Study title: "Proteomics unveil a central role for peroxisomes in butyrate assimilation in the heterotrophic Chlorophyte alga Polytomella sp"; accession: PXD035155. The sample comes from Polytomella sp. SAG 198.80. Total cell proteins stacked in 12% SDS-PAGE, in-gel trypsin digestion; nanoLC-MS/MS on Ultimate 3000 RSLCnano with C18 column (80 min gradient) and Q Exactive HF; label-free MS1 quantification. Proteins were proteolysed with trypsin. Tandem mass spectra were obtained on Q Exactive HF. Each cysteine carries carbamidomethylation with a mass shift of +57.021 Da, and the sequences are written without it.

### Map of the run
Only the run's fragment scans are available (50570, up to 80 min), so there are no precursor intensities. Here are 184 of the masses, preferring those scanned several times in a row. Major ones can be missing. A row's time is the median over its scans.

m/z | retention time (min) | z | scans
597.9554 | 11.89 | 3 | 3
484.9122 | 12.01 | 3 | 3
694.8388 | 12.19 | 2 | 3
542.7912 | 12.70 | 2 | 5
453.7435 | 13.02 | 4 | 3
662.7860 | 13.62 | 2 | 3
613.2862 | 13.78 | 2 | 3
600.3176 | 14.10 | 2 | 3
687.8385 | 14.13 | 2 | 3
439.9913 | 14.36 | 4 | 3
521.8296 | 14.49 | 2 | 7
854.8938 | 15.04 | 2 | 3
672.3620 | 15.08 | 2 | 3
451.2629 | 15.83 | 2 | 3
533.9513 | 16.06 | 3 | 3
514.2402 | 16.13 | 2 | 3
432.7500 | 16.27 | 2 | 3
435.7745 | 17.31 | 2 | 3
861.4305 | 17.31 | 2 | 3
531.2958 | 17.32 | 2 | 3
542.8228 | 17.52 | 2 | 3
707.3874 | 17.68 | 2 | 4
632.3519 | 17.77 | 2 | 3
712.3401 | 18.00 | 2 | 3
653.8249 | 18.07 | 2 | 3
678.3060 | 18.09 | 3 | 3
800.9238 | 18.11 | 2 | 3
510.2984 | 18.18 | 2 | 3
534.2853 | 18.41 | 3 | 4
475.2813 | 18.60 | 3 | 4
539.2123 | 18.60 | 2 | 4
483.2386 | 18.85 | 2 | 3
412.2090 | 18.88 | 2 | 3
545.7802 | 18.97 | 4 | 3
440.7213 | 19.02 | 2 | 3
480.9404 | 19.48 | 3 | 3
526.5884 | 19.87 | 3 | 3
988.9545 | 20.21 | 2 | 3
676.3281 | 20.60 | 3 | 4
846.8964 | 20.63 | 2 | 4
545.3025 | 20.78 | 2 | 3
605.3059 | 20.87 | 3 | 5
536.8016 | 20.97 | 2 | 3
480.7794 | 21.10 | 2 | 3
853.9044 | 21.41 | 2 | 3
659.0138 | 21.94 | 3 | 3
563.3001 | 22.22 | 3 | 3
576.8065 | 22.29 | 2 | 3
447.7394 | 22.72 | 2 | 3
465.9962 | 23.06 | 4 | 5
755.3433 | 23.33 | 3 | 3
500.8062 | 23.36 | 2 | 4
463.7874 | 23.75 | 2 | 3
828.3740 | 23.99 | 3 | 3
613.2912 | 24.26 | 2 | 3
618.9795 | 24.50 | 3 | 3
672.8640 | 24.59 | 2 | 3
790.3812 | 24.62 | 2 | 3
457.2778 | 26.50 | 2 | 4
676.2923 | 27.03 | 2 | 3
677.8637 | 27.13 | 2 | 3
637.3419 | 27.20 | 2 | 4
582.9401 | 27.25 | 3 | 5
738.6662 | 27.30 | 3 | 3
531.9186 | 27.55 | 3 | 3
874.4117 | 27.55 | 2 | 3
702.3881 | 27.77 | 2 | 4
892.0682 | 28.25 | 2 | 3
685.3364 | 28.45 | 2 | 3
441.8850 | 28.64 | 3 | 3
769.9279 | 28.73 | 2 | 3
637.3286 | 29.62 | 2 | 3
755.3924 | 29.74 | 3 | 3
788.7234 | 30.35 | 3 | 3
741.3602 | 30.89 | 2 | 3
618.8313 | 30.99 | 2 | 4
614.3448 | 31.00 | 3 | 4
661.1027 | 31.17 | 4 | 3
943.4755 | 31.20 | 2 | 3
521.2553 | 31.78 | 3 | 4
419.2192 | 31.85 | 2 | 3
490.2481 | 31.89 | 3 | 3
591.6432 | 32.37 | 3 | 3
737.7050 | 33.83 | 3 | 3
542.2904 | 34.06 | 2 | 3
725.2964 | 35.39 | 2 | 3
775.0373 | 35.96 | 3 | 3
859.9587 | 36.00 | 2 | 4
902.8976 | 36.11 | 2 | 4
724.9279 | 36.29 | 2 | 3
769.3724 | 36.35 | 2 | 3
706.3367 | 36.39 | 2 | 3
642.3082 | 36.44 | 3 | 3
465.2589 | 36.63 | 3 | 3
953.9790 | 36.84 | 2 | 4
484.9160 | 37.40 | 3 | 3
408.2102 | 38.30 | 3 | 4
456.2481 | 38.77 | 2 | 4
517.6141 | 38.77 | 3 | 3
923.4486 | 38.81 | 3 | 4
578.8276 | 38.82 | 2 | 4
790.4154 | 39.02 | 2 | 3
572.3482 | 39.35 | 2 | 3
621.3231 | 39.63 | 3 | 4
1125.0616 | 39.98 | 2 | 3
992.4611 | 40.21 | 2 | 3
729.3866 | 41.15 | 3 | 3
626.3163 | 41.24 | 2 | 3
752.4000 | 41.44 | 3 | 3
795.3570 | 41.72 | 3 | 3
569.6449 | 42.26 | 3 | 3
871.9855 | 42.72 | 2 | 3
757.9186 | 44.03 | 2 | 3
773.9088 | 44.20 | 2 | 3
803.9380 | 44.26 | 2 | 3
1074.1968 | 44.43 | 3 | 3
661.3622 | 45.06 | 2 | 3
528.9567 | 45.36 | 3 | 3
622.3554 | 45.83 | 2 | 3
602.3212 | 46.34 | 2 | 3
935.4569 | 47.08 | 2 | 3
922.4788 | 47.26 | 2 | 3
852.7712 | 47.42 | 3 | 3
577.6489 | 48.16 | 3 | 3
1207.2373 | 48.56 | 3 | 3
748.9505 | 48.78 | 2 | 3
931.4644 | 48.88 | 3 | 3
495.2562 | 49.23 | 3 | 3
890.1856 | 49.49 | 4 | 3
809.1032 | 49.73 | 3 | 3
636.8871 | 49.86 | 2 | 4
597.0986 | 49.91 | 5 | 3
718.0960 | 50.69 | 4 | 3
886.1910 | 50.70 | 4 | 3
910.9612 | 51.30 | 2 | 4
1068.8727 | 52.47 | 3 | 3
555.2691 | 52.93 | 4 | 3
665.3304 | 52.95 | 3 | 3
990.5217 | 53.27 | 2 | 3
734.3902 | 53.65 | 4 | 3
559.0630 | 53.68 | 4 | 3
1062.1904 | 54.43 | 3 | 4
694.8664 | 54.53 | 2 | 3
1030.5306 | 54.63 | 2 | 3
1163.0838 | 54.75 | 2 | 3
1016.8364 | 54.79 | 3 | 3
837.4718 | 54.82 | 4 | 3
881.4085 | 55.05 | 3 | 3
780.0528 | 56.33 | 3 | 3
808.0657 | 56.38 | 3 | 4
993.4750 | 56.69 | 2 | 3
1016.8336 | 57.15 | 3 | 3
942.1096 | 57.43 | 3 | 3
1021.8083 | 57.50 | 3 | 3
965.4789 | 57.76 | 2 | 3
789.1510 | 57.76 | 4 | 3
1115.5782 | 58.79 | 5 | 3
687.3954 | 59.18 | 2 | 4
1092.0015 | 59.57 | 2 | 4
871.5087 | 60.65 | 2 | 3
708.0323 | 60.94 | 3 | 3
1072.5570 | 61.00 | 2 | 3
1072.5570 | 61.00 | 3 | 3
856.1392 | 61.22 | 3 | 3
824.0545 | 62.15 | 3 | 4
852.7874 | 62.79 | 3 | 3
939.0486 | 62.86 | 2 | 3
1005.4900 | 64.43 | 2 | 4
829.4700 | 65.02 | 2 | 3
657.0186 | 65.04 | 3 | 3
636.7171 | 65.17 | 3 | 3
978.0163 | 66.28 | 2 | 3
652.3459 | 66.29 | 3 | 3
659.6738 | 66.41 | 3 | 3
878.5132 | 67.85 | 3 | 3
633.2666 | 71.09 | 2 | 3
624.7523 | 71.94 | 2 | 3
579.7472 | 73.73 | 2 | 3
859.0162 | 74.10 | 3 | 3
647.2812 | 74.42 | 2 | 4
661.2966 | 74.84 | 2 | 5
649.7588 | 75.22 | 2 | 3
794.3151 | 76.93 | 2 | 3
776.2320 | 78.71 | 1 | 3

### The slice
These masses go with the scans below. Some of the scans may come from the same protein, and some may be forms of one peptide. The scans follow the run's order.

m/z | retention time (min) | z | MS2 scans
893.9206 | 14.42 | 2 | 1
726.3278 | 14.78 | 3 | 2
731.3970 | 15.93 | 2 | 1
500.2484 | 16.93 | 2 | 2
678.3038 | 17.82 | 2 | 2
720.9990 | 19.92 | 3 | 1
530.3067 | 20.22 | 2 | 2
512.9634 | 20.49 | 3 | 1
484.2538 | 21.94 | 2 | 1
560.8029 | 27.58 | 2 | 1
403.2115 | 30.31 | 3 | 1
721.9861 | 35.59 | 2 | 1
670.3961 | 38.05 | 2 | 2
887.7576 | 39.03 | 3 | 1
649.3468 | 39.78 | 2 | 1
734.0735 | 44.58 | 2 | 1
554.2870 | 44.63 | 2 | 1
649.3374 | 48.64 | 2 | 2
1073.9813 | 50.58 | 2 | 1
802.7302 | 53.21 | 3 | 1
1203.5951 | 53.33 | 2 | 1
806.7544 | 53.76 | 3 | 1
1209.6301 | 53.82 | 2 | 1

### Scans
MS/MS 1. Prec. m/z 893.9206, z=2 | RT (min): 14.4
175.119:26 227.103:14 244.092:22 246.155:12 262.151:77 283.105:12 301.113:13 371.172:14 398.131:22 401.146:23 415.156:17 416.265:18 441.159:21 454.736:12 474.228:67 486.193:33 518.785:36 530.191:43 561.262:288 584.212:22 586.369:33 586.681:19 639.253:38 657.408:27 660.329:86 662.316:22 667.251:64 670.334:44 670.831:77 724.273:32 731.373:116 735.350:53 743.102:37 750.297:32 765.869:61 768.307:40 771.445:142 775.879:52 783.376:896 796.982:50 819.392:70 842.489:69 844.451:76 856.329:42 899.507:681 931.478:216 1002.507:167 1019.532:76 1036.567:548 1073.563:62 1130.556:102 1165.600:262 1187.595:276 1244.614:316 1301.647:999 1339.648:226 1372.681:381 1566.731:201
Assignments: 175.119 [y1]; 262.151 [y2]; 474.228 [y4]; 561.262 [y5]; 660.329 [y6]; 731.373 [y7]; 844.451 [y8]; 931.478 [y9]; 1002.507 [y10]; 1073.563 [y11]; 1187.595 [y13]; 1244.614 [y14]; 1301.647 [y15]; 1372.681 [y16]; 244.092 [b2]; 301.113 [b3]; 415.156 [b4]; 486.193 [b5]; 735.350 [y17-NH3^2+]; 283.105 [b3-H2O]; 398.131 [b4-NH3]; 639.253 [b8-H2O]
Best hit: DQGNAGGGGAASLAVSPDSR (secure)
Source protein: Uncharacterized protein (PPAR00522_LOCUS9160, A0A7S0UV34, Polytomella parva)

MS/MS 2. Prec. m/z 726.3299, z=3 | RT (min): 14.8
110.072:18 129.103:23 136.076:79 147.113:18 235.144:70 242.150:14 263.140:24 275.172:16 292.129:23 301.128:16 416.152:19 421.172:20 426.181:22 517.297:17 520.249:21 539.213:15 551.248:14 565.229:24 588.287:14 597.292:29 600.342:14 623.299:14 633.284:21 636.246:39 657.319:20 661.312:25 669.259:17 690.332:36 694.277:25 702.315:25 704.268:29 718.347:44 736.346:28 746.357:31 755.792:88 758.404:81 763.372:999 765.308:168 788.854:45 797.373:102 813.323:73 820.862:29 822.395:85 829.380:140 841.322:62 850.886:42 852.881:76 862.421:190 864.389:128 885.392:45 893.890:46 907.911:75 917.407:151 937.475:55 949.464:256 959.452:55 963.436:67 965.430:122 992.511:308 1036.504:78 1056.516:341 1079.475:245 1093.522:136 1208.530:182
Assignments: 147.113 [y1]; 275.172 [y2]; 517.297 [y4]; 822.395 [y7]; 959.452 [y8]; 1056.516 [y9]; 597.292 [y10^2+]; 736.346 [y12^2+]; 829.380 [y13^2+]; 893.890 [y14^2+]; 263.140 [b2]; 520.249 [b4]; 129.103 [y1-H2O]; 718.347 [y6-NH3]; 758.404 [y7-CH4SO]; 588.287 [y10-H2O^2+]; 797.373 [y13-CH4SO^2+]; 820.862 [y13-NH3^2+]; 885.392 [y14-NH3^2+]; 235.144 [a2]; 421.172 [int(YQE)]; 110.072 [Imm-H]; 136.076 [Imm-Y]
Best hit: VYQEWYDHPHSAM(+15.99)ELQK (secure)
Source protein: Probable N-acetyl-gamma-glutamyl-phosphate reductase, chloroplastic (PPAR00522_LOCUS6612, A0A7S0URU5, Polytomella parva)

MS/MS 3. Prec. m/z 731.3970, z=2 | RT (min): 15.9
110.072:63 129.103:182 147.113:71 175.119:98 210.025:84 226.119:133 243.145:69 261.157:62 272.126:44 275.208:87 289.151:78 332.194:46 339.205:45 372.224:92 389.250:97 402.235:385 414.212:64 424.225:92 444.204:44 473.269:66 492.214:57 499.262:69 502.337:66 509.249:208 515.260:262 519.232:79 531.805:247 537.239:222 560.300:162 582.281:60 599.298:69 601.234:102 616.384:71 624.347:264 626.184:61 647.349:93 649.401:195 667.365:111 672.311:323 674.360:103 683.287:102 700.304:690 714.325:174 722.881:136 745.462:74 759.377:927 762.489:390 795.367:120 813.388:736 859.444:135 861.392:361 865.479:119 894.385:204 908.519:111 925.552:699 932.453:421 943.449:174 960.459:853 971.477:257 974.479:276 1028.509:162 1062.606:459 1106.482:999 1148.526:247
Assignments: 147.113 [y1]; 275.208 [y2]; 389.250 [y3]; 502.337 [y4]; 649.401 [y5]; 762.489 [y6]; 925.552 [y7]; 1062.606 [y8]; 531.805 [y8^2+]; 624.347 [y10^2+]; 272.126 [b3]; 537.239 [b5]; 700.304 [b6]; 813.388 [b7]; 960.459 [b8]; 129.103 [y1-H2O]; 372.224 [y3-NH3]; 745.462 [y6-NH3]; 908.519 [y7-NH3]; 519.232 [b5-H2O]; 683.287 [b6-NH3]; 795.367 [b7-H2O]; 509.249 [a5]; 672.311 [a6]; 722.881 [prec-NH3^2+]; 243.145 [int(NK)]; 261.157 [int(LF)]; 414.212 [int(HYL)]; 424.225 [int(YLF)]; 110.072 [Imm-H]
Best hit: VDGQHYLFLNKK (secure)
Source protein: TRASH domain-containing protein (PPAR00522_LOCUS21984, A0A6U0ZKF8, Polytomella parva)

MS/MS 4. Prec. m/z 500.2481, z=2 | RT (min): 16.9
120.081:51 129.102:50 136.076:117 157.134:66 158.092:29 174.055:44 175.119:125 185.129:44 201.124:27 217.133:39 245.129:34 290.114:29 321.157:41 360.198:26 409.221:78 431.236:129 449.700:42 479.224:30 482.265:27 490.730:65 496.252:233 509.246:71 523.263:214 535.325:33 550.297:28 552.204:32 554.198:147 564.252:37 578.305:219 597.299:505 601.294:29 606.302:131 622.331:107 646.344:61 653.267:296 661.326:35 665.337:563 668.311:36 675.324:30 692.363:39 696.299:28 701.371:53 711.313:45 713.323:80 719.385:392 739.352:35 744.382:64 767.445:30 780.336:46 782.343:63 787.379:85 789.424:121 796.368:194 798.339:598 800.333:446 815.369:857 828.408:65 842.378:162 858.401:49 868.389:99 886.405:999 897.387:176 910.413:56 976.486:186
Assignments: 175.119 [y1]; 409.221 [y3]; 496.252 [y4]; 597.299 [y5]; 815.369 [y6]; 886.405 [y7]; 185.129 [b2]; 158.092 [y1-NH3]; 321.157 [y2-NH3]; 479.224 [y4-NH3]; 798.339 [y6-NH3]; 868.389 [y7-H2O]; 157.134 [a2]; 290.114 [int(AW(+31.99))]; 136.076 [Imm-Y]
Best hit: LAW(+31.99)TSAYR (probable)
Source protein: TRASH domain-containing protein (PPAR00522_LOCUS21984, A0A6U0ZKF8, Polytomella parva)

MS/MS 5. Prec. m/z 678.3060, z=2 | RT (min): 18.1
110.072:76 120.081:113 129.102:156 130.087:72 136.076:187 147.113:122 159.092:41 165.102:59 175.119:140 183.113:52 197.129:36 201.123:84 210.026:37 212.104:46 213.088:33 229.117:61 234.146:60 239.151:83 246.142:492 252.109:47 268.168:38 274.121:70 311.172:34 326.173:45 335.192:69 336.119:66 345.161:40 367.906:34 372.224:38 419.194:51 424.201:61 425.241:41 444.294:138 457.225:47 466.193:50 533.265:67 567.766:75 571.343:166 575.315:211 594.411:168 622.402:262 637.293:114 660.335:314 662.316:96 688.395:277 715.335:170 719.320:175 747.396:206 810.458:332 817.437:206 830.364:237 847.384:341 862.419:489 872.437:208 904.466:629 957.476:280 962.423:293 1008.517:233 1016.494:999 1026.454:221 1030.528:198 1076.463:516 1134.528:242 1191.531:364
Assignments: 175.119 [y1]; 575.315 [y5]; 688.395 [y6]; 817.437 [y7]; 904.466 [y8]; 1134.528 [y10]; 567.766 [y10^2+]; 1191.531 [y11]; 336.119 [b3]; 136.076 [Imm-Y]
Best hit: YGDDSEITIDAR selected as M+1 (secure)
Source protein: DUF7794 domain-containing protein (PPAR00522_LOCUS6122, A0A7S0UR82, Polytomella parva)

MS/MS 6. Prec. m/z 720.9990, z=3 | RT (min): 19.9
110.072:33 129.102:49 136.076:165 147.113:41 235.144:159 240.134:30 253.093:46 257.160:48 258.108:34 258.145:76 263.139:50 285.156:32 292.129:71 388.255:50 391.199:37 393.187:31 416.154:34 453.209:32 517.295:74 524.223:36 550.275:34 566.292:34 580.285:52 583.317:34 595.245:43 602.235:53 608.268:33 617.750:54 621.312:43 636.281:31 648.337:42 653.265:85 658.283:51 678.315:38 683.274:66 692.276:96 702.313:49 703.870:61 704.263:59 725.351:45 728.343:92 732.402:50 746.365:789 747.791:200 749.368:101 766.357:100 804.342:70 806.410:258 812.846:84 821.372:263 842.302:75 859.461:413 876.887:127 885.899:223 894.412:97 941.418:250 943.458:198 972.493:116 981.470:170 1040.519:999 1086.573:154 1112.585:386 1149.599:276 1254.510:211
Compared with scan 2, the neutral mass is about 15.99 Da lighter. Shared peaks include that scan's b2, y1 and y4. Shifted by that mass, divided by the ion's charge: scan 2's y7 to 806.410, y8 to 943.458, y9 to 1040.519, y12^2+ to 728.343, y13^2+ to 821.372.
Assignments: 147.113 [y1]; 388.255 [y3]; 517.295 [y4]; 648.337 [y5]; 806.410 [y7]; 943.458 [y8]; 1040.519 [y9]; 728.343 [y12^2+]; 821.372 [y13^2+]; 885.899 [y14^2+]; 263.139 [b2]; 391.199 [b3]; 129.102 [y1-H2O]; 257.160 [y2-H2O]; 258.145 [y2-NH3]; 580.285 [y10-H2O^2+]; 876.887 [y14-H2O^2+]; 941.418 [y15-NH3^2+]; 235.144 [a2]; 253.093 [int(DH)]; 258.108 [int(QE)]; 292.129 [int(YQ)]; 393.187 [int(PHSA)]; 416.154 [int(YDH)]; 602.235 [int(WYDH)]; 110.072 [Imm-H]; 136.076 [Imm-Y]
Best hit: VYQEWYDHPHSAMELQK (secure)
Source protein: Probable N-acetyl-gamma-glutamyl-phosphate reductase, chloroplastic (PPAR00522_LOCUS6612, A0A7S0URU5, Polytomella parva)

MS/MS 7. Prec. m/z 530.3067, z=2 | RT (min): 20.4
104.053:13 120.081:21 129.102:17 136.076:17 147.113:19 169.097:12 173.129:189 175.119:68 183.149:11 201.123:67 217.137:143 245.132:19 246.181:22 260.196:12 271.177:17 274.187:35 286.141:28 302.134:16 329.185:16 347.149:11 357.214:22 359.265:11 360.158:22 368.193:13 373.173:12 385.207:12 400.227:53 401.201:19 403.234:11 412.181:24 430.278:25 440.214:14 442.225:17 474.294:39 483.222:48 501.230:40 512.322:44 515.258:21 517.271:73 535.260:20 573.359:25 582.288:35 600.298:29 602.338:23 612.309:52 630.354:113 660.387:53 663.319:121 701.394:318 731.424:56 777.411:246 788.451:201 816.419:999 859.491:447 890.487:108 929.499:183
Assignments: 147.113 [y1]; 260.196 [y2]; 359.265 [y3]; 474.294 [y4]; 573.359 [y5]; 660.387 [y6]; 731.424 [y7]; 788.451 [y8]; 859.491 [y9]; 201.123 [b2]; 329.185 [b4]; 129.102 [y1-H2O]; 357.214 [y7-H2O^2+]; 173.129 [a2]; 302.134 [int(SVD)]; 373.173 [int(ASVD)]; 401.201 [int(SVDV)]
Best hit: SIAGASVDVIK (secure)
Source protein: TRASH domain-containing protein (PPAR00522_LOCUS21984, A0A6U0ZKF8, Polytomella parva)

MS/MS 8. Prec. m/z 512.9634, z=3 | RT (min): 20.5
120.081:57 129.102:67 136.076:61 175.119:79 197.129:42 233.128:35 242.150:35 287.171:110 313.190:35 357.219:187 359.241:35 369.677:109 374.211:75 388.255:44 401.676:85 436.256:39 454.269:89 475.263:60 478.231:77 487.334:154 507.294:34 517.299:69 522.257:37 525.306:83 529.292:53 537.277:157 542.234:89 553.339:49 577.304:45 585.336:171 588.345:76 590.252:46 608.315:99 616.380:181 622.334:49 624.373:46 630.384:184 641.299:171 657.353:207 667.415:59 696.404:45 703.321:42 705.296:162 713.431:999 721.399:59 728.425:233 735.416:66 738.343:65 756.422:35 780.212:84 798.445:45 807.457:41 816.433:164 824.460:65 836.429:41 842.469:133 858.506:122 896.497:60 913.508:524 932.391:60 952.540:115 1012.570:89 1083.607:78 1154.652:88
Assignments: nothing assigned
Best hit: unassigned

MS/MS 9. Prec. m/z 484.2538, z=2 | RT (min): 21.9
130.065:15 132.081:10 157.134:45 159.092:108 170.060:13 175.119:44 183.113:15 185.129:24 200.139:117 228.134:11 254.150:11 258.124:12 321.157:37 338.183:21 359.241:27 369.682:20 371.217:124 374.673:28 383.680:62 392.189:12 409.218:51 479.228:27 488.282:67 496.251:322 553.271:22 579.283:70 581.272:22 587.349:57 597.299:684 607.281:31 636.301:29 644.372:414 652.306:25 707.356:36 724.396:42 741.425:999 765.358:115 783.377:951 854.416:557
Compared with scan 4, the neutral mass is about 31.99 Da lighter. The peaks in common include scan 4's b2, y1, y3, y4 and y5. Moved by the same mass: that scan's y6 to 783.377, y7 to 854.416.
Assignments: 175.119 [y1]; 338.183 [y2]; 409.218 [y3]; 496.251 [y4]; 597.299 [y5]; 783.377 [y6]; 392.189 [y6^2+]; 854.416 [y7]; 185.129 [b2]; 321.157 [y2-NH3]; 479.228 [y4-NH3]; 579.283 [y5-H2O]; 383.680 [y6-NH3^2+]; 157.134 [a2]; 258.124 [int(AW)]; 159.092 [Imm-W]
Best hit: LAWTSAYR (secure)
Source protein: TRASH domain-containing protein (PPAR00522_LOCUS21984, A0A6U0ZKF8, Polytomella parva)

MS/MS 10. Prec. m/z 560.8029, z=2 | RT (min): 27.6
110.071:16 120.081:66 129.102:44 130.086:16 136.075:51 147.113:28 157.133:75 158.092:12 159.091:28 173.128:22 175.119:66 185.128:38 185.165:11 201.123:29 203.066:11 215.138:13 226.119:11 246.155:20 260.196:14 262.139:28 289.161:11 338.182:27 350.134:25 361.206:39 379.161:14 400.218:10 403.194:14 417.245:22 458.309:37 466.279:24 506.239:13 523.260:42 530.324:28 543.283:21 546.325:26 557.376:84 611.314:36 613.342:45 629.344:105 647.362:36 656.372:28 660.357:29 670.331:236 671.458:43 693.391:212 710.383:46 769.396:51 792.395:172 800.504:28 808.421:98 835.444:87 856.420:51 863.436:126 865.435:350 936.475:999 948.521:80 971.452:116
Assignments: 175.119 [y1]; 417.245 [y3]; 530.324 [y4]; 693.391 [y5]; 808.421 [y6]; 865.435 [y7]; 936.475 [y8]; 185.128 [b2]; 158.092 [y1-NH3]; 400.218 [y3-NH3]; 157.133 [a2]; 136.075 [Imm-Y]
Best hit: AIAGDYLLER (secure)
Source protein: AMP-dependent synthetase/ligase domain-containing protein (PPAR00522_LOCUS19134, A0A7S0YMV6, Polytomella parva)

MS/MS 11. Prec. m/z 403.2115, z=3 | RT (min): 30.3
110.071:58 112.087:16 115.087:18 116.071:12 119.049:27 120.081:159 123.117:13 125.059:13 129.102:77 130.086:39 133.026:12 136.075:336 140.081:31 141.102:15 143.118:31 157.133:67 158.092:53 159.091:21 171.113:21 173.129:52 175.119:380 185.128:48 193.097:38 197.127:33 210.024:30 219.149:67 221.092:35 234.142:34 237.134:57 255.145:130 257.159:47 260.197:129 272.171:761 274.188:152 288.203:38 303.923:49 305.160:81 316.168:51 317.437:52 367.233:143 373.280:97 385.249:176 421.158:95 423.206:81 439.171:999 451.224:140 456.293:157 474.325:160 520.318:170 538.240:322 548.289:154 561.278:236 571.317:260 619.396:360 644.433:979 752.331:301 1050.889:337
Assignments: 175.119 [y1]; 272.171 [y2]; 456.293 [y4]; 571.317 [y5]; 257.159 [y7^3+]; 439.171 [b3]; 538.240 [b4]; 752.331 [b6]; 158.092 [y1-NH3]; 255.145 [y2-NH3]; 421.158 [b3-H2O]; 157.133 [int(AI-CO)]; 185.128 [int(AI)]; 237.134 [int(HV)]; 110.071 [Imm-H]; 112.087 [Imm-R-NH3]; 159.091 [Imm-W]
Best hit: DWHVVDAIPR (secure)
Source protein: AMP-dependent synthetase/ligase domain-containing protein (PPAR00522_LOCUS19134, A0A7S0YMV6, Polytomella parva)

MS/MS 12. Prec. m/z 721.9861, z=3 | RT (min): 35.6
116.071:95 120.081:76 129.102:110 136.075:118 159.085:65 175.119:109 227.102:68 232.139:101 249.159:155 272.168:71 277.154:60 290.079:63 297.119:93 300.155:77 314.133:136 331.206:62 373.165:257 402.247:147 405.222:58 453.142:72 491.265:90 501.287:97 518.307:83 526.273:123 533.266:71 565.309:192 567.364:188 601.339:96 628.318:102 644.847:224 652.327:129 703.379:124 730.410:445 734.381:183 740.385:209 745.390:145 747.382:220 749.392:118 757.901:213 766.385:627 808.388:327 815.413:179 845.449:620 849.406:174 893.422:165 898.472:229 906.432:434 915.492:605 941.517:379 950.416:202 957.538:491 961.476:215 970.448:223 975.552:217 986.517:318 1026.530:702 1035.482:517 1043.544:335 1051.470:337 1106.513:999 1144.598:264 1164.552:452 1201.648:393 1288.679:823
Assignments: 175.119 [y1]; 232.139 [y2]; 331.206 [y3]; 402.247 [y4]; 565.309 [y5]; 766.385 [y7]; 970.448 [y9]; 1035.482 [y10-CH4SO]; 297.119 [b3-H2O]; 136.075 [Imm-Y]
Best hit: EANLYCEIAEGM(+15.99)NSYAVGR selected as M+1 (probable)
Source protein: Probable N-acetyl-gamma-glutamyl-phosphate reductase, chloroplastic (PPAR00522_LOCUS6612, A0A7S0URU5, Polytomella parva)

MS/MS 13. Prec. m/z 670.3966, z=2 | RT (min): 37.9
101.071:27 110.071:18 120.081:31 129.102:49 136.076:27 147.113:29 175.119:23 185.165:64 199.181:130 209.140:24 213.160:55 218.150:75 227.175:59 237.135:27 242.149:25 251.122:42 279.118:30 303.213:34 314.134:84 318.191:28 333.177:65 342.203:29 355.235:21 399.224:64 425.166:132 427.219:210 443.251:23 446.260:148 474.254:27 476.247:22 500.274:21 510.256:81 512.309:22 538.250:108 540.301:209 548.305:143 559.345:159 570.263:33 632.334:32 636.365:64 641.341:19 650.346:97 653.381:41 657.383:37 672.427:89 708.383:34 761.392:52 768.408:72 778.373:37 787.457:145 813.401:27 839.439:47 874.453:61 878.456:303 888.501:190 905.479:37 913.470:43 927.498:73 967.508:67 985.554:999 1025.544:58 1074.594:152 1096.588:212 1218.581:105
Assignments: 147.113 [y1]; 218.150 [y2]; 333.177 [y3]; 446.260 [y4]; 559.345 [y5]; 672.427 [y6]; 787.457 [y7]; 888.501 [y8]; 985.554 [y9]; 227.175 [b2]; 355.235 [b3]; 129.102 [y1-H2O]; 1096.588 [y10-NH3]; 548.305 [y10-H2O^2+]; 650.346 [b6-H2O]; 199.181 [a2]; 242.149 [int(IQ)]; 314.134 [int(PTD)]; 342.203 [int(DII)]; 427.219 [int(PTDI)]; 443.251 [int(TDII)]; 540.301 [int(PTDII)]; 101.071 [Imm-Q]
Best hit: LIQPTDIIIDAK (secure)
Source protein: Probable N-acetyl-gamma-glutamyl-phosphate reductase, chloroplastic (PPAR00522_LOCUS6612, A0A7S0URU5, Polytomella parva)

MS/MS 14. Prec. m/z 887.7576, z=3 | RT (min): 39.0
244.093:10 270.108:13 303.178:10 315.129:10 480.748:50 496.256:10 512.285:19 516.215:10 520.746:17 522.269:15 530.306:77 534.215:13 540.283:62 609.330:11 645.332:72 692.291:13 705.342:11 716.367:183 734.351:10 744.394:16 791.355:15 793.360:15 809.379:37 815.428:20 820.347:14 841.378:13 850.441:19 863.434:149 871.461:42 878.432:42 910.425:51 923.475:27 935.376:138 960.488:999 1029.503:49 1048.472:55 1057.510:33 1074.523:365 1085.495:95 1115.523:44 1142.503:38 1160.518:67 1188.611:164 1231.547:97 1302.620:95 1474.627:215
Assignments: 303.178 [y3]; 530.306 [y5]; 645.332 [y6]; 716.367 [y7]; 863.434 [y8]; 960.488 [y9]; 480.748 [y9^2+]; 1074.523 [y10]; 1302.620 [y12]; 540.283 [b4]; 809.379 [b7]; 910.425 [b8]; 1160.518 [b10]; 1231.547 [b11]; 1474.627 [b13]; 1057.510 [y10-NH3]; 522.269 [b4-H2O]; 1142.503 [b10-H2O]; 512.285 [a4]; 244.093 [int(QD)]; 270.108 [int(PGD)]; 315.129 [int(AQD)]; 534.215 [int(PGDTY)]
Best hit: KTFYPGDTYSAQDLNPFADQVAGR (secure)
Source protein: Small ribosomal subunit protein bS18c (PPAR00522_LOCUS5990, A0A7S0YAM9, Polytomella parva)

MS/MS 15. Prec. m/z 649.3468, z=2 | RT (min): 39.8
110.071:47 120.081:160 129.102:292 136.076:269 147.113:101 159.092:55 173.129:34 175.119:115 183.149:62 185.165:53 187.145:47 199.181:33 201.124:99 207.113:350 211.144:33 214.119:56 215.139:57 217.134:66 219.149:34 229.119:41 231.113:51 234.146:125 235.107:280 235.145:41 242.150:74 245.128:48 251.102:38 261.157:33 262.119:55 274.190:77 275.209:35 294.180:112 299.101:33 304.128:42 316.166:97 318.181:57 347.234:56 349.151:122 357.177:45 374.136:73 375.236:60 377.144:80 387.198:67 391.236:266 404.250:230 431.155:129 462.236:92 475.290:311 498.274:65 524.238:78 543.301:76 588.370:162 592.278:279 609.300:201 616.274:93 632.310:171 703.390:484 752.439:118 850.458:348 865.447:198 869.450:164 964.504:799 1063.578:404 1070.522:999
Assignments: 147.113 [y1]; 234.146 [y2]; 347.234 [y3]; 404.250 [y4]; 475.290 [y5]; 588.370 [y6]; 703.390 [y7]; 850.458 [y8]; 964.504 [y9]; 1063.578 [y10]; 235.107 [b2]; 129.102 [y1-H2O]; 316.166 [b3-H2O]; 207.113 [a2]; 173.129 [int(LS-CO)]; 201.124 [int(LS)]; 214.119 [int(VN)]; 229.119 [int(DI)]; 242.150 [int(IAG)]; 262.119 [int(NF)]; 357.177 [int(DIAG)]; 377.144 [int(NFD)]; 120.081 [Imm-F]; 136.076 [Imm-Y]
Best hit: AYVNFDIAGLSK (probable)
Source protein: DUF7794 domain-containing protein (PPAR00522_LOCUS6122, A0A7S0UR82, Polytomella parva)

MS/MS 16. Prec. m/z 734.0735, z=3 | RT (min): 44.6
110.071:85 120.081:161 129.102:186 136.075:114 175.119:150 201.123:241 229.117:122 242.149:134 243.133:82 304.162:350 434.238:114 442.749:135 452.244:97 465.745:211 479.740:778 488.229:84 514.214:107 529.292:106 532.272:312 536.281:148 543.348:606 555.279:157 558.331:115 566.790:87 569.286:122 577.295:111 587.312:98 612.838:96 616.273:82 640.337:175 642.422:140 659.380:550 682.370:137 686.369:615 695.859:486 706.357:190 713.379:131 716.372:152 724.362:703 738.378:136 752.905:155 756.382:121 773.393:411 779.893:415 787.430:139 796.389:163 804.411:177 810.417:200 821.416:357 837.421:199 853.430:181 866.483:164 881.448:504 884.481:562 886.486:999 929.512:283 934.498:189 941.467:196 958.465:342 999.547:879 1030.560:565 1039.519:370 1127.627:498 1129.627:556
Assignments: 543.348 [y5]; 642.422 [y6]; 929.512 [y9]; 1030.560 [y10]; 1129.627 [y11]; 577.295 [b5]; 724.362 [b6]; 821.416 [b7]; 958.465 [b8]; 479.740 [b8^2+]; 536.281 [b9^2+]; 779.893 [b14^2+]; 129.102 [y1-H2O]; 706.357 [b6-H2O]; 713.379 [b13-H2O^2+]; 110.071 [Imm-H]; 120.081 [Imm-F]
Best hit: KFSDVFPHLVTATDVPSLVK (probable)
Source protein: Probable N-acetyl-gamma-glutamyl-phosphate reductase, chloroplastic (PPAR00522_LOCUS6612, A0A7S0URU5, Polytomella parva)

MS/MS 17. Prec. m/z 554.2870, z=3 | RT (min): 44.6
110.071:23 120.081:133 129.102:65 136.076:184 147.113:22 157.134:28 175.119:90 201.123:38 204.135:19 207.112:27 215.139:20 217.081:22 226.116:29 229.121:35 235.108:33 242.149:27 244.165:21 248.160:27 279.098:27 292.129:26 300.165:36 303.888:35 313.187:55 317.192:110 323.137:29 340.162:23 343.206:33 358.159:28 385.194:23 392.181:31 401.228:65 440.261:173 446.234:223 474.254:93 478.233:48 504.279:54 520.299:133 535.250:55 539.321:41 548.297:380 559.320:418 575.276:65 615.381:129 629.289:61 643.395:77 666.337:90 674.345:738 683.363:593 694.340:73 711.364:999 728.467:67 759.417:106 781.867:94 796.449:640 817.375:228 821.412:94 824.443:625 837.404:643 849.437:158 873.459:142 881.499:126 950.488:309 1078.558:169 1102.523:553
Assignments: 175.119 [y1]; 317.192 [y3]; 446.234 [y4]; 559.320 [y5]; 674.345 [y6]; 837.404 [y7]; 950.488 [y8]; 401.228 [b3]; 548.297 [b4]; 711.364 [b5]; 824.443 [b6]; 1102.523 [b8]; 300.165 [y3-NH3]; 694.340 [b5-NH3]; 520.299 [a4]; 683.363 [a5]; 796.449 [a6]; 279.098 [int(YD)]; 358.159 [int(DLE)]; 392.181 [int(LYD)]; 120.081 [Imm-F]; 136.076 [Imm-Y]
Best hit: RPFFYLYDLEAAR (secure)
Source protein: Uncharacterized protein (PPAR00522_LOCUS9160, A0A7S0UV34, Polytomella parva)

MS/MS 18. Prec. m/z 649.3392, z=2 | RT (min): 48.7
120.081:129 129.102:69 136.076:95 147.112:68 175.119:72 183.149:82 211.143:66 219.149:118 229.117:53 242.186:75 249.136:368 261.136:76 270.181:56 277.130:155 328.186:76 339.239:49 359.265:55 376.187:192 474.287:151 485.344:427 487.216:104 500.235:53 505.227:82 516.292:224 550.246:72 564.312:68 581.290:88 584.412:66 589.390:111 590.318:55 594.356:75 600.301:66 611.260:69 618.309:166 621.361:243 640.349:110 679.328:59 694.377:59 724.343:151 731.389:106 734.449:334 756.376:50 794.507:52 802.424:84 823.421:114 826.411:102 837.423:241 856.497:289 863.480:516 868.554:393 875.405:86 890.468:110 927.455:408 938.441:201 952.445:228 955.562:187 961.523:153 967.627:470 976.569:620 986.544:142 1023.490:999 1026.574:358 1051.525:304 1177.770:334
Assignments: 147.112 [y1]; 581.290 [y5]; 694.377 [y6]; 823.421 [y7]; 938.441 [y8]; 1051.525 [y9]; 129.102 [y1-H2O]; 219.149 [a2]; 120.081 [Imm-F]
Best hit: FVLDEITDFAK (probable)
Source protein: Poly(A) RNA polymerase mitochondrial-like central palm domain-containing protein (PPAR00522_LOCUS19878, A0A7S0VRW8, Polytomella parva)

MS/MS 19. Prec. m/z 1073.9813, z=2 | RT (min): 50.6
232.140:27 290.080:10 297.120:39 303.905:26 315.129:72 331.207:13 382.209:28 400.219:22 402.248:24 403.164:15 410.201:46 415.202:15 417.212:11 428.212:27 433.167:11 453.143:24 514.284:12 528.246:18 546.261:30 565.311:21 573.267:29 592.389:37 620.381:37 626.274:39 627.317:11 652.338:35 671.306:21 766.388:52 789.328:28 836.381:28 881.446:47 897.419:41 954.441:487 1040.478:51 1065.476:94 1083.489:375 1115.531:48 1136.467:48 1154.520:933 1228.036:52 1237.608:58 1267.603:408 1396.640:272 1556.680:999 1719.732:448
Assignments: 232.140 [y2]; 331.207 [y3]; 402.248 [y4]; 565.311 [y5]; 652.338 [y6]; 766.388 [y7]; 897.419 [y8]; 954.441 [y9]; 1083.489 [y10]; 1154.520 [y11]; 1267.603 [y12]; 1396.640 [y13]; 1556.680 [y14]; 1719.732 [y15]; 315.129 [b3]; 428.212 [b4]; 297.120 [b3-H2O]; 410.201 [b4-H2O]; 573.267 [b5-H2O]; 400.219 [a4]; 1065.476 [prec-NH3^2+]; 290.080 [int(CE)]; 403.164 [int(CEI)]; 453.143 [int(YCE)]
Best hit: EANLYCEIAEGMNSYAVGR (secure)
Source protein: Probable N-acetyl-gamma-glutamyl-phosphate reductase, chloroplastic (PPAR00522_LOCUS6612, A0A7S0URU5, Polytomella parva)

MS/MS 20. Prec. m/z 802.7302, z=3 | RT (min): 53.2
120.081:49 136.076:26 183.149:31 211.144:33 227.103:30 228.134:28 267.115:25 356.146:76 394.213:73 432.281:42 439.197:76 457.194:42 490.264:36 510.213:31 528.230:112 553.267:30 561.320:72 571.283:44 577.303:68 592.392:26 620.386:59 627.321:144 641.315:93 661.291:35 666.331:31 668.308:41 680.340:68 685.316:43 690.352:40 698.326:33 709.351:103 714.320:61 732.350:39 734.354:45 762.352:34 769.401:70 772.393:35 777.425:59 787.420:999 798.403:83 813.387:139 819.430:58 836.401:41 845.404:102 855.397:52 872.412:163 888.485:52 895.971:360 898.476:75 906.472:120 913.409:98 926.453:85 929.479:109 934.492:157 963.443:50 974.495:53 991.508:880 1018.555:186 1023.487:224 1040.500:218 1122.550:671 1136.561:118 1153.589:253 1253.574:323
Assignments: 432.281 [y4]; 561.320 [y5]; 787.420 [y7]; 394.213 [y7^2+]; 934.492 [y8]; 991.508 [y9]; 1122.550 [y10]; 1253.574 [y11]; 571.283 [b7]; 813.387 [b9]; 926.453 [b10]; 1040.500 [b11]; 1153.589 [b12]; 769.401 [y7-H2O]; 974.495 [y9-NH3]; 732.350 [y13-NH3^2+]; 845.404 [y15-H2O^2+]; 553.267 [b7-H2O]; 1023.487 [b11-NH3]; 1136.561 [b12-NH3]; 898.476 [a10]; 227.103 [int(PE)]; 228.134 [int(NL)]; 356.146 [int(PEE)]; 457.194 [int(PEET)]; 528.230 [int(PEETA)]; 641.315 [int(PEETAL)]; 120.081 [Imm-F]
Best hit: GASGQGLQNLNLMMGFPEETALK (secure)
Source protein: Probable N-acetyl-gamma-glutamyl-phosphate reductase, chloroplastic (PPAR00522_LOCUS6612, A0A7S0URU5, Polytomella parva)

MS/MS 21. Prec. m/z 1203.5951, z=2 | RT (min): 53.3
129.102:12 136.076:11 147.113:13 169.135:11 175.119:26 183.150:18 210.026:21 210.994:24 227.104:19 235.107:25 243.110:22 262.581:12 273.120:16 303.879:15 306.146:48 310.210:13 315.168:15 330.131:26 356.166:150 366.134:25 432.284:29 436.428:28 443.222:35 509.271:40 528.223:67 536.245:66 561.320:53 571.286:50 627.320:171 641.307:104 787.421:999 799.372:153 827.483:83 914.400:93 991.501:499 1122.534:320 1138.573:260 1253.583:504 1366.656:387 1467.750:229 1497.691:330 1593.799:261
The same neutral mass as scan 20, in a different charge state and at about the same time. The peaks in common include that scan's b7, y4, y5, y7, y9, y10 and y11.
Assignments: 147.113 [y1]; 432.284 [y4]; 561.320 [y5]; 787.421 [y7]; 991.501 [y9]; 1122.534 [y10]; 1253.583 [y11]; 1366.656 [y12]; 1593.799 [y14]; 273.120 [b4]; 571.286 [b7]; 129.102 [y1-H2O]; 227.104 [int(PE)]; 243.110 [int(QN)]
Best hit: GASGQGLQNLNLMMGFPEETALK (secure)
Source protein: Probable N-acetyl-gamma-glutamyl-phosphate reductase, chloroplastic (PPAR00522_LOCUS6612, A0A7S0URU5, Polytomella parva)

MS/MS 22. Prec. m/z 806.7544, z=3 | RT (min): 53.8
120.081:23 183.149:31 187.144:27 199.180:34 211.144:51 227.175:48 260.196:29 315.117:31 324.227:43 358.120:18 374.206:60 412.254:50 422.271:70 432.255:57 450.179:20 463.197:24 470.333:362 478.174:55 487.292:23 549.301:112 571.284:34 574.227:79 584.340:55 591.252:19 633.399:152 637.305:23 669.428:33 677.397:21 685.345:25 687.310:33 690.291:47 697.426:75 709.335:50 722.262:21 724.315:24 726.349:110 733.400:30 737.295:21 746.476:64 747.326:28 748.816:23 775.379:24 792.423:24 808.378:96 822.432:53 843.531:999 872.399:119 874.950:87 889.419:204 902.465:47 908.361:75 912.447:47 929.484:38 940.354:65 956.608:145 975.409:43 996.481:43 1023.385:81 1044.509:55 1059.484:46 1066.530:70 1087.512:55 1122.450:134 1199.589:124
Assignments: 260.196 [y2]; 187.144 [y3^2+]; 470.333 [y4]; 633.399 [y5]; 746.476 [y6]; 843.531 [y7]; 422.271 [y7^2+]; 956.608 [y8]; 227.175 [b2]; 412.254 [b4]; 726.349 [b7]; 889.419 [b8]; 1087.512 [b10]; 549.301 [b6-NH3]; 709.335 [b7-NH3]; 872.399 [b8-NH3]; 199.180 [a2]; 183.149 [int(LP-CO)]; 211.144 [int(LP)]; 324.227 [int(LPL)]; 374.206 [int(PLY)]; 478.174 [int(PGCY)]; 487.292 [int(LPLY)]; 574.227 [int(PTCSQ)]; 584.340 [int(PLYPL)]; 687.310 [int(PTCSQL)]; 697.426 [int(PLYPLL)]
Best hit: LLANPGCYPTCSQLPLYPLLK (secure)
Source protein: Probable N-acetyl-gamma-glutamyl-phosphate reductase, chloroplastic (PPAR00522_LOCUS6612, A0A7S0URU5, Polytomella parva)

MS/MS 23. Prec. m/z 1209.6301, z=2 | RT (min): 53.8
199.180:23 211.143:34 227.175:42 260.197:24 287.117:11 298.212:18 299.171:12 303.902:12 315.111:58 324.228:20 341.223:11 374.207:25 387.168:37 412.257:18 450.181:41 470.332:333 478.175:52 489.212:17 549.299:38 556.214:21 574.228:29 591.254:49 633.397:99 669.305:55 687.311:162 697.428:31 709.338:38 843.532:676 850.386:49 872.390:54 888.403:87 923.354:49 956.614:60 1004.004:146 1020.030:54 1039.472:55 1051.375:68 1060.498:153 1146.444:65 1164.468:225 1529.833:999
The same neutral mass as scan 22, at another charge and at about the same time. Recurring here: that scan's b2, b4, y2, y4, y5, y7 and y8.
Assignments: 260.197 [y2]; 470.332 [y4]; 633.397 [y5]; 843.532 [y7]; 956.614 [y8]; 1529.833 [y13]; 1004.004 [y17^2+]; 227.175 [b2]; 298.212 [b3]; 412.257 [b4]; 549.299 [b6-NH3]; 709.338 [b7-NH3]; 872.390 [b8-NH3]; 199.180 [a2]; 211.143 [int(LP)]; 299.171 [int(LAN)]; 315.111 [int(PGC)]; 324.228 [int(LPL)]; 374.207 [int(PLY)]; 478.175 [int(PGCY)]; 489.212 [int(CSQL)]; 574.228 [int(PTCSQ)]; 687.311 [int(PTCSQL)]; 697.428 [int(PLYPLL)]
Best hit: LLANPGCYPTCSQLPLYPLLK (probable)
Source protein: Probable N-acetyl-gamma-glutamyl-phosphate reductase, chloroplastic (PPAR00522_LOCUS6612, A0A7S0URU5, Polytomella parva)

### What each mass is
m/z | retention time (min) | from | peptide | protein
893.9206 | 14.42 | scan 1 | DQGNAGGGGAASLAVSPDSR | Uncharacterized protein (A0A7S0UV34)
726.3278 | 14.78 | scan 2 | VYQEWYDHPHSAM(+15.99)ELQK | Probable N-acetyl-gamma-glutamyl-phosphate reductase, chloroplastic (A0A7S0URU5)
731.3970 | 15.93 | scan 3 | VDGQHYLFLNKK | TRASH domain-containing protein (A0A6U0ZKF8)
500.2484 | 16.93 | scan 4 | LAW(+31.99)TSAYR | TRASH domain-containing protein (A0A6U0ZKF8)
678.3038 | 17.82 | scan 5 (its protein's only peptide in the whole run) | YGDDSEITIDAR selected as M+1 | DUF7794 domain-containing protein (A0A7S0UR82) (rests on one peptide)
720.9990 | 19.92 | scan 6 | VYQEWYDHPHSAMELQK | Probable N-acetyl-gamma-glutamyl-phosphate reductase, chloroplastic (A0A7S0URU5)
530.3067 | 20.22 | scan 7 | SIAGASVDVIK | TRASH domain-containing protein (A0A6U0ZKF8)
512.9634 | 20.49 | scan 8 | unknown | -
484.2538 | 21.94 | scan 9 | LAWTSAYR | TRASH domain-containing protein (A0A6U0ZKF8)
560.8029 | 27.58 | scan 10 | AIAGDYLLER | AMP-dependent synthetase/ligase domain-containing protein (A0A7S0YMV6)
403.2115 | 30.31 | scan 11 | DWHVVDAIPR | AMP-dependent synthetase/ligase domain-containing protein (A0A7S0YMV6)
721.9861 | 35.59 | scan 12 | EANLYCEIAEGM(+15.99)NSYAVGR selected as M+1 | Probable N-acetyl-gamma-glutamyl-phosphate reductase, chloroplastic (A0A7S0URU5)
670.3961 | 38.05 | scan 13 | LIQPTDIIIDAK | Probable N-acetyl-gamma-glutamyl-phosphate reductase, chloroplastic (A0A7S0URU5)
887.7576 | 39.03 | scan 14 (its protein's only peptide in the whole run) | KTFYPGDTYSAQDLNPFADQVAGR | Small ribosomal subunit protein bS18c (A0A7S0YAM9) (rests on one peptide)
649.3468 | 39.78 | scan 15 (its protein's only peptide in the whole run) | AYVNFDIAGLSK | DUF7794 domain-containing protein (A0A7S0UR82) (rests on one peptide)
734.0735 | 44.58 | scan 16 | KFSDVFPHLVTATDVPSLVK | Probable N-acetyl-gamma-glutamyl-phosphate reductase, chloroplastic (A0A7S0URU5)
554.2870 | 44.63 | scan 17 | RPFFYLYDLEAAR | Uncharacterized protein (A0A7S0UV34)
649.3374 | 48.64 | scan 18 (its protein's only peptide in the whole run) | FVLDEITDFAK | Poly(A) RNA polymerase mitochondrial-like central palm domain-containing protein (A0A7S0VRW8) (rests on one peptide)
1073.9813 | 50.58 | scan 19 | EANLYCEIAEGMNSYAVGR | Probable N-acetyl-gamma-glutamyl-phosphate reductase, chloroplastic (A0A7S0URU5)
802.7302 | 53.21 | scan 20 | GASGQGLQNLNLMMGFPEETALK | Probable N-acetyl-gamma-glutamyl-phosphate reductase, chloroplastic (A0A7S0URU5)
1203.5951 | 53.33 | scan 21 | GASGQGLQNLNLMMGFPEETALK | Probable N-acetyl-gamma-glutamyl-phosphate reductase, chloroplastic (A0A7S0URU5)
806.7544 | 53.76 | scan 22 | LLANPGCYPTCSQLPLYPLLK | Probable N-acetyl-gamma-glutamyl-phosphate reductase, chloroplastic (A0A7S0URU5)
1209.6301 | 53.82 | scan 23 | LLANPGCYPTCSQLPLYPLLK | Probable N-acetyl-gamma-glutamyl-phosphate reductase, chloroplastic (A0A7S0URU5)

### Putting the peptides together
- Scans 1 and 17: 2 peptides of Uncharacterized protein (PPAR00522_LOCUS9160, A0A7S0UV34, Polytomella parva). These scans cover residues 35-47 and 152-171 of its 304 residues.
- Scans 2, 6, 12, 13, 16, 19, 20, 21, 22 and 23: 6 peptides of Probable N-acetyl-gamma-glutamyl-phosphate reductase, chloroplastic (PPAR00522_LOCUS6612, A0A7S0URU5, Polytomella parva). These scans cover residues 73-92, 140-156, 175-195, 198-209, 221-239 and 349-371 of its 377 residues.
- Scans 3, 4, 7 and 9: 3 peptides of TRASH domain-containing protein (PPAR00522_LOCUS21984, A0A6U0ZKF8, Polytomella parva). These scans cover residues 26-37, 51-58 and 84-94 of its 136 residues.
- Scans 5 and 15: 2 peptides of DUF7794 domain-containing protein (PPAR00522_LOCUS6122, A0A7S0UR82, Polytomella parva). These scans cover residues 85-96 and 240-251 of its 363 residues.
- Scans 10 and 11: 2 peptides of AMP-dependent synthetase/ligase domain-containing protein (PPAR00522_LOCUS19134, A0A7S0YMV6, Polytomella parva). These scans cover residues 92-101 and 276-285 of its 309 residues.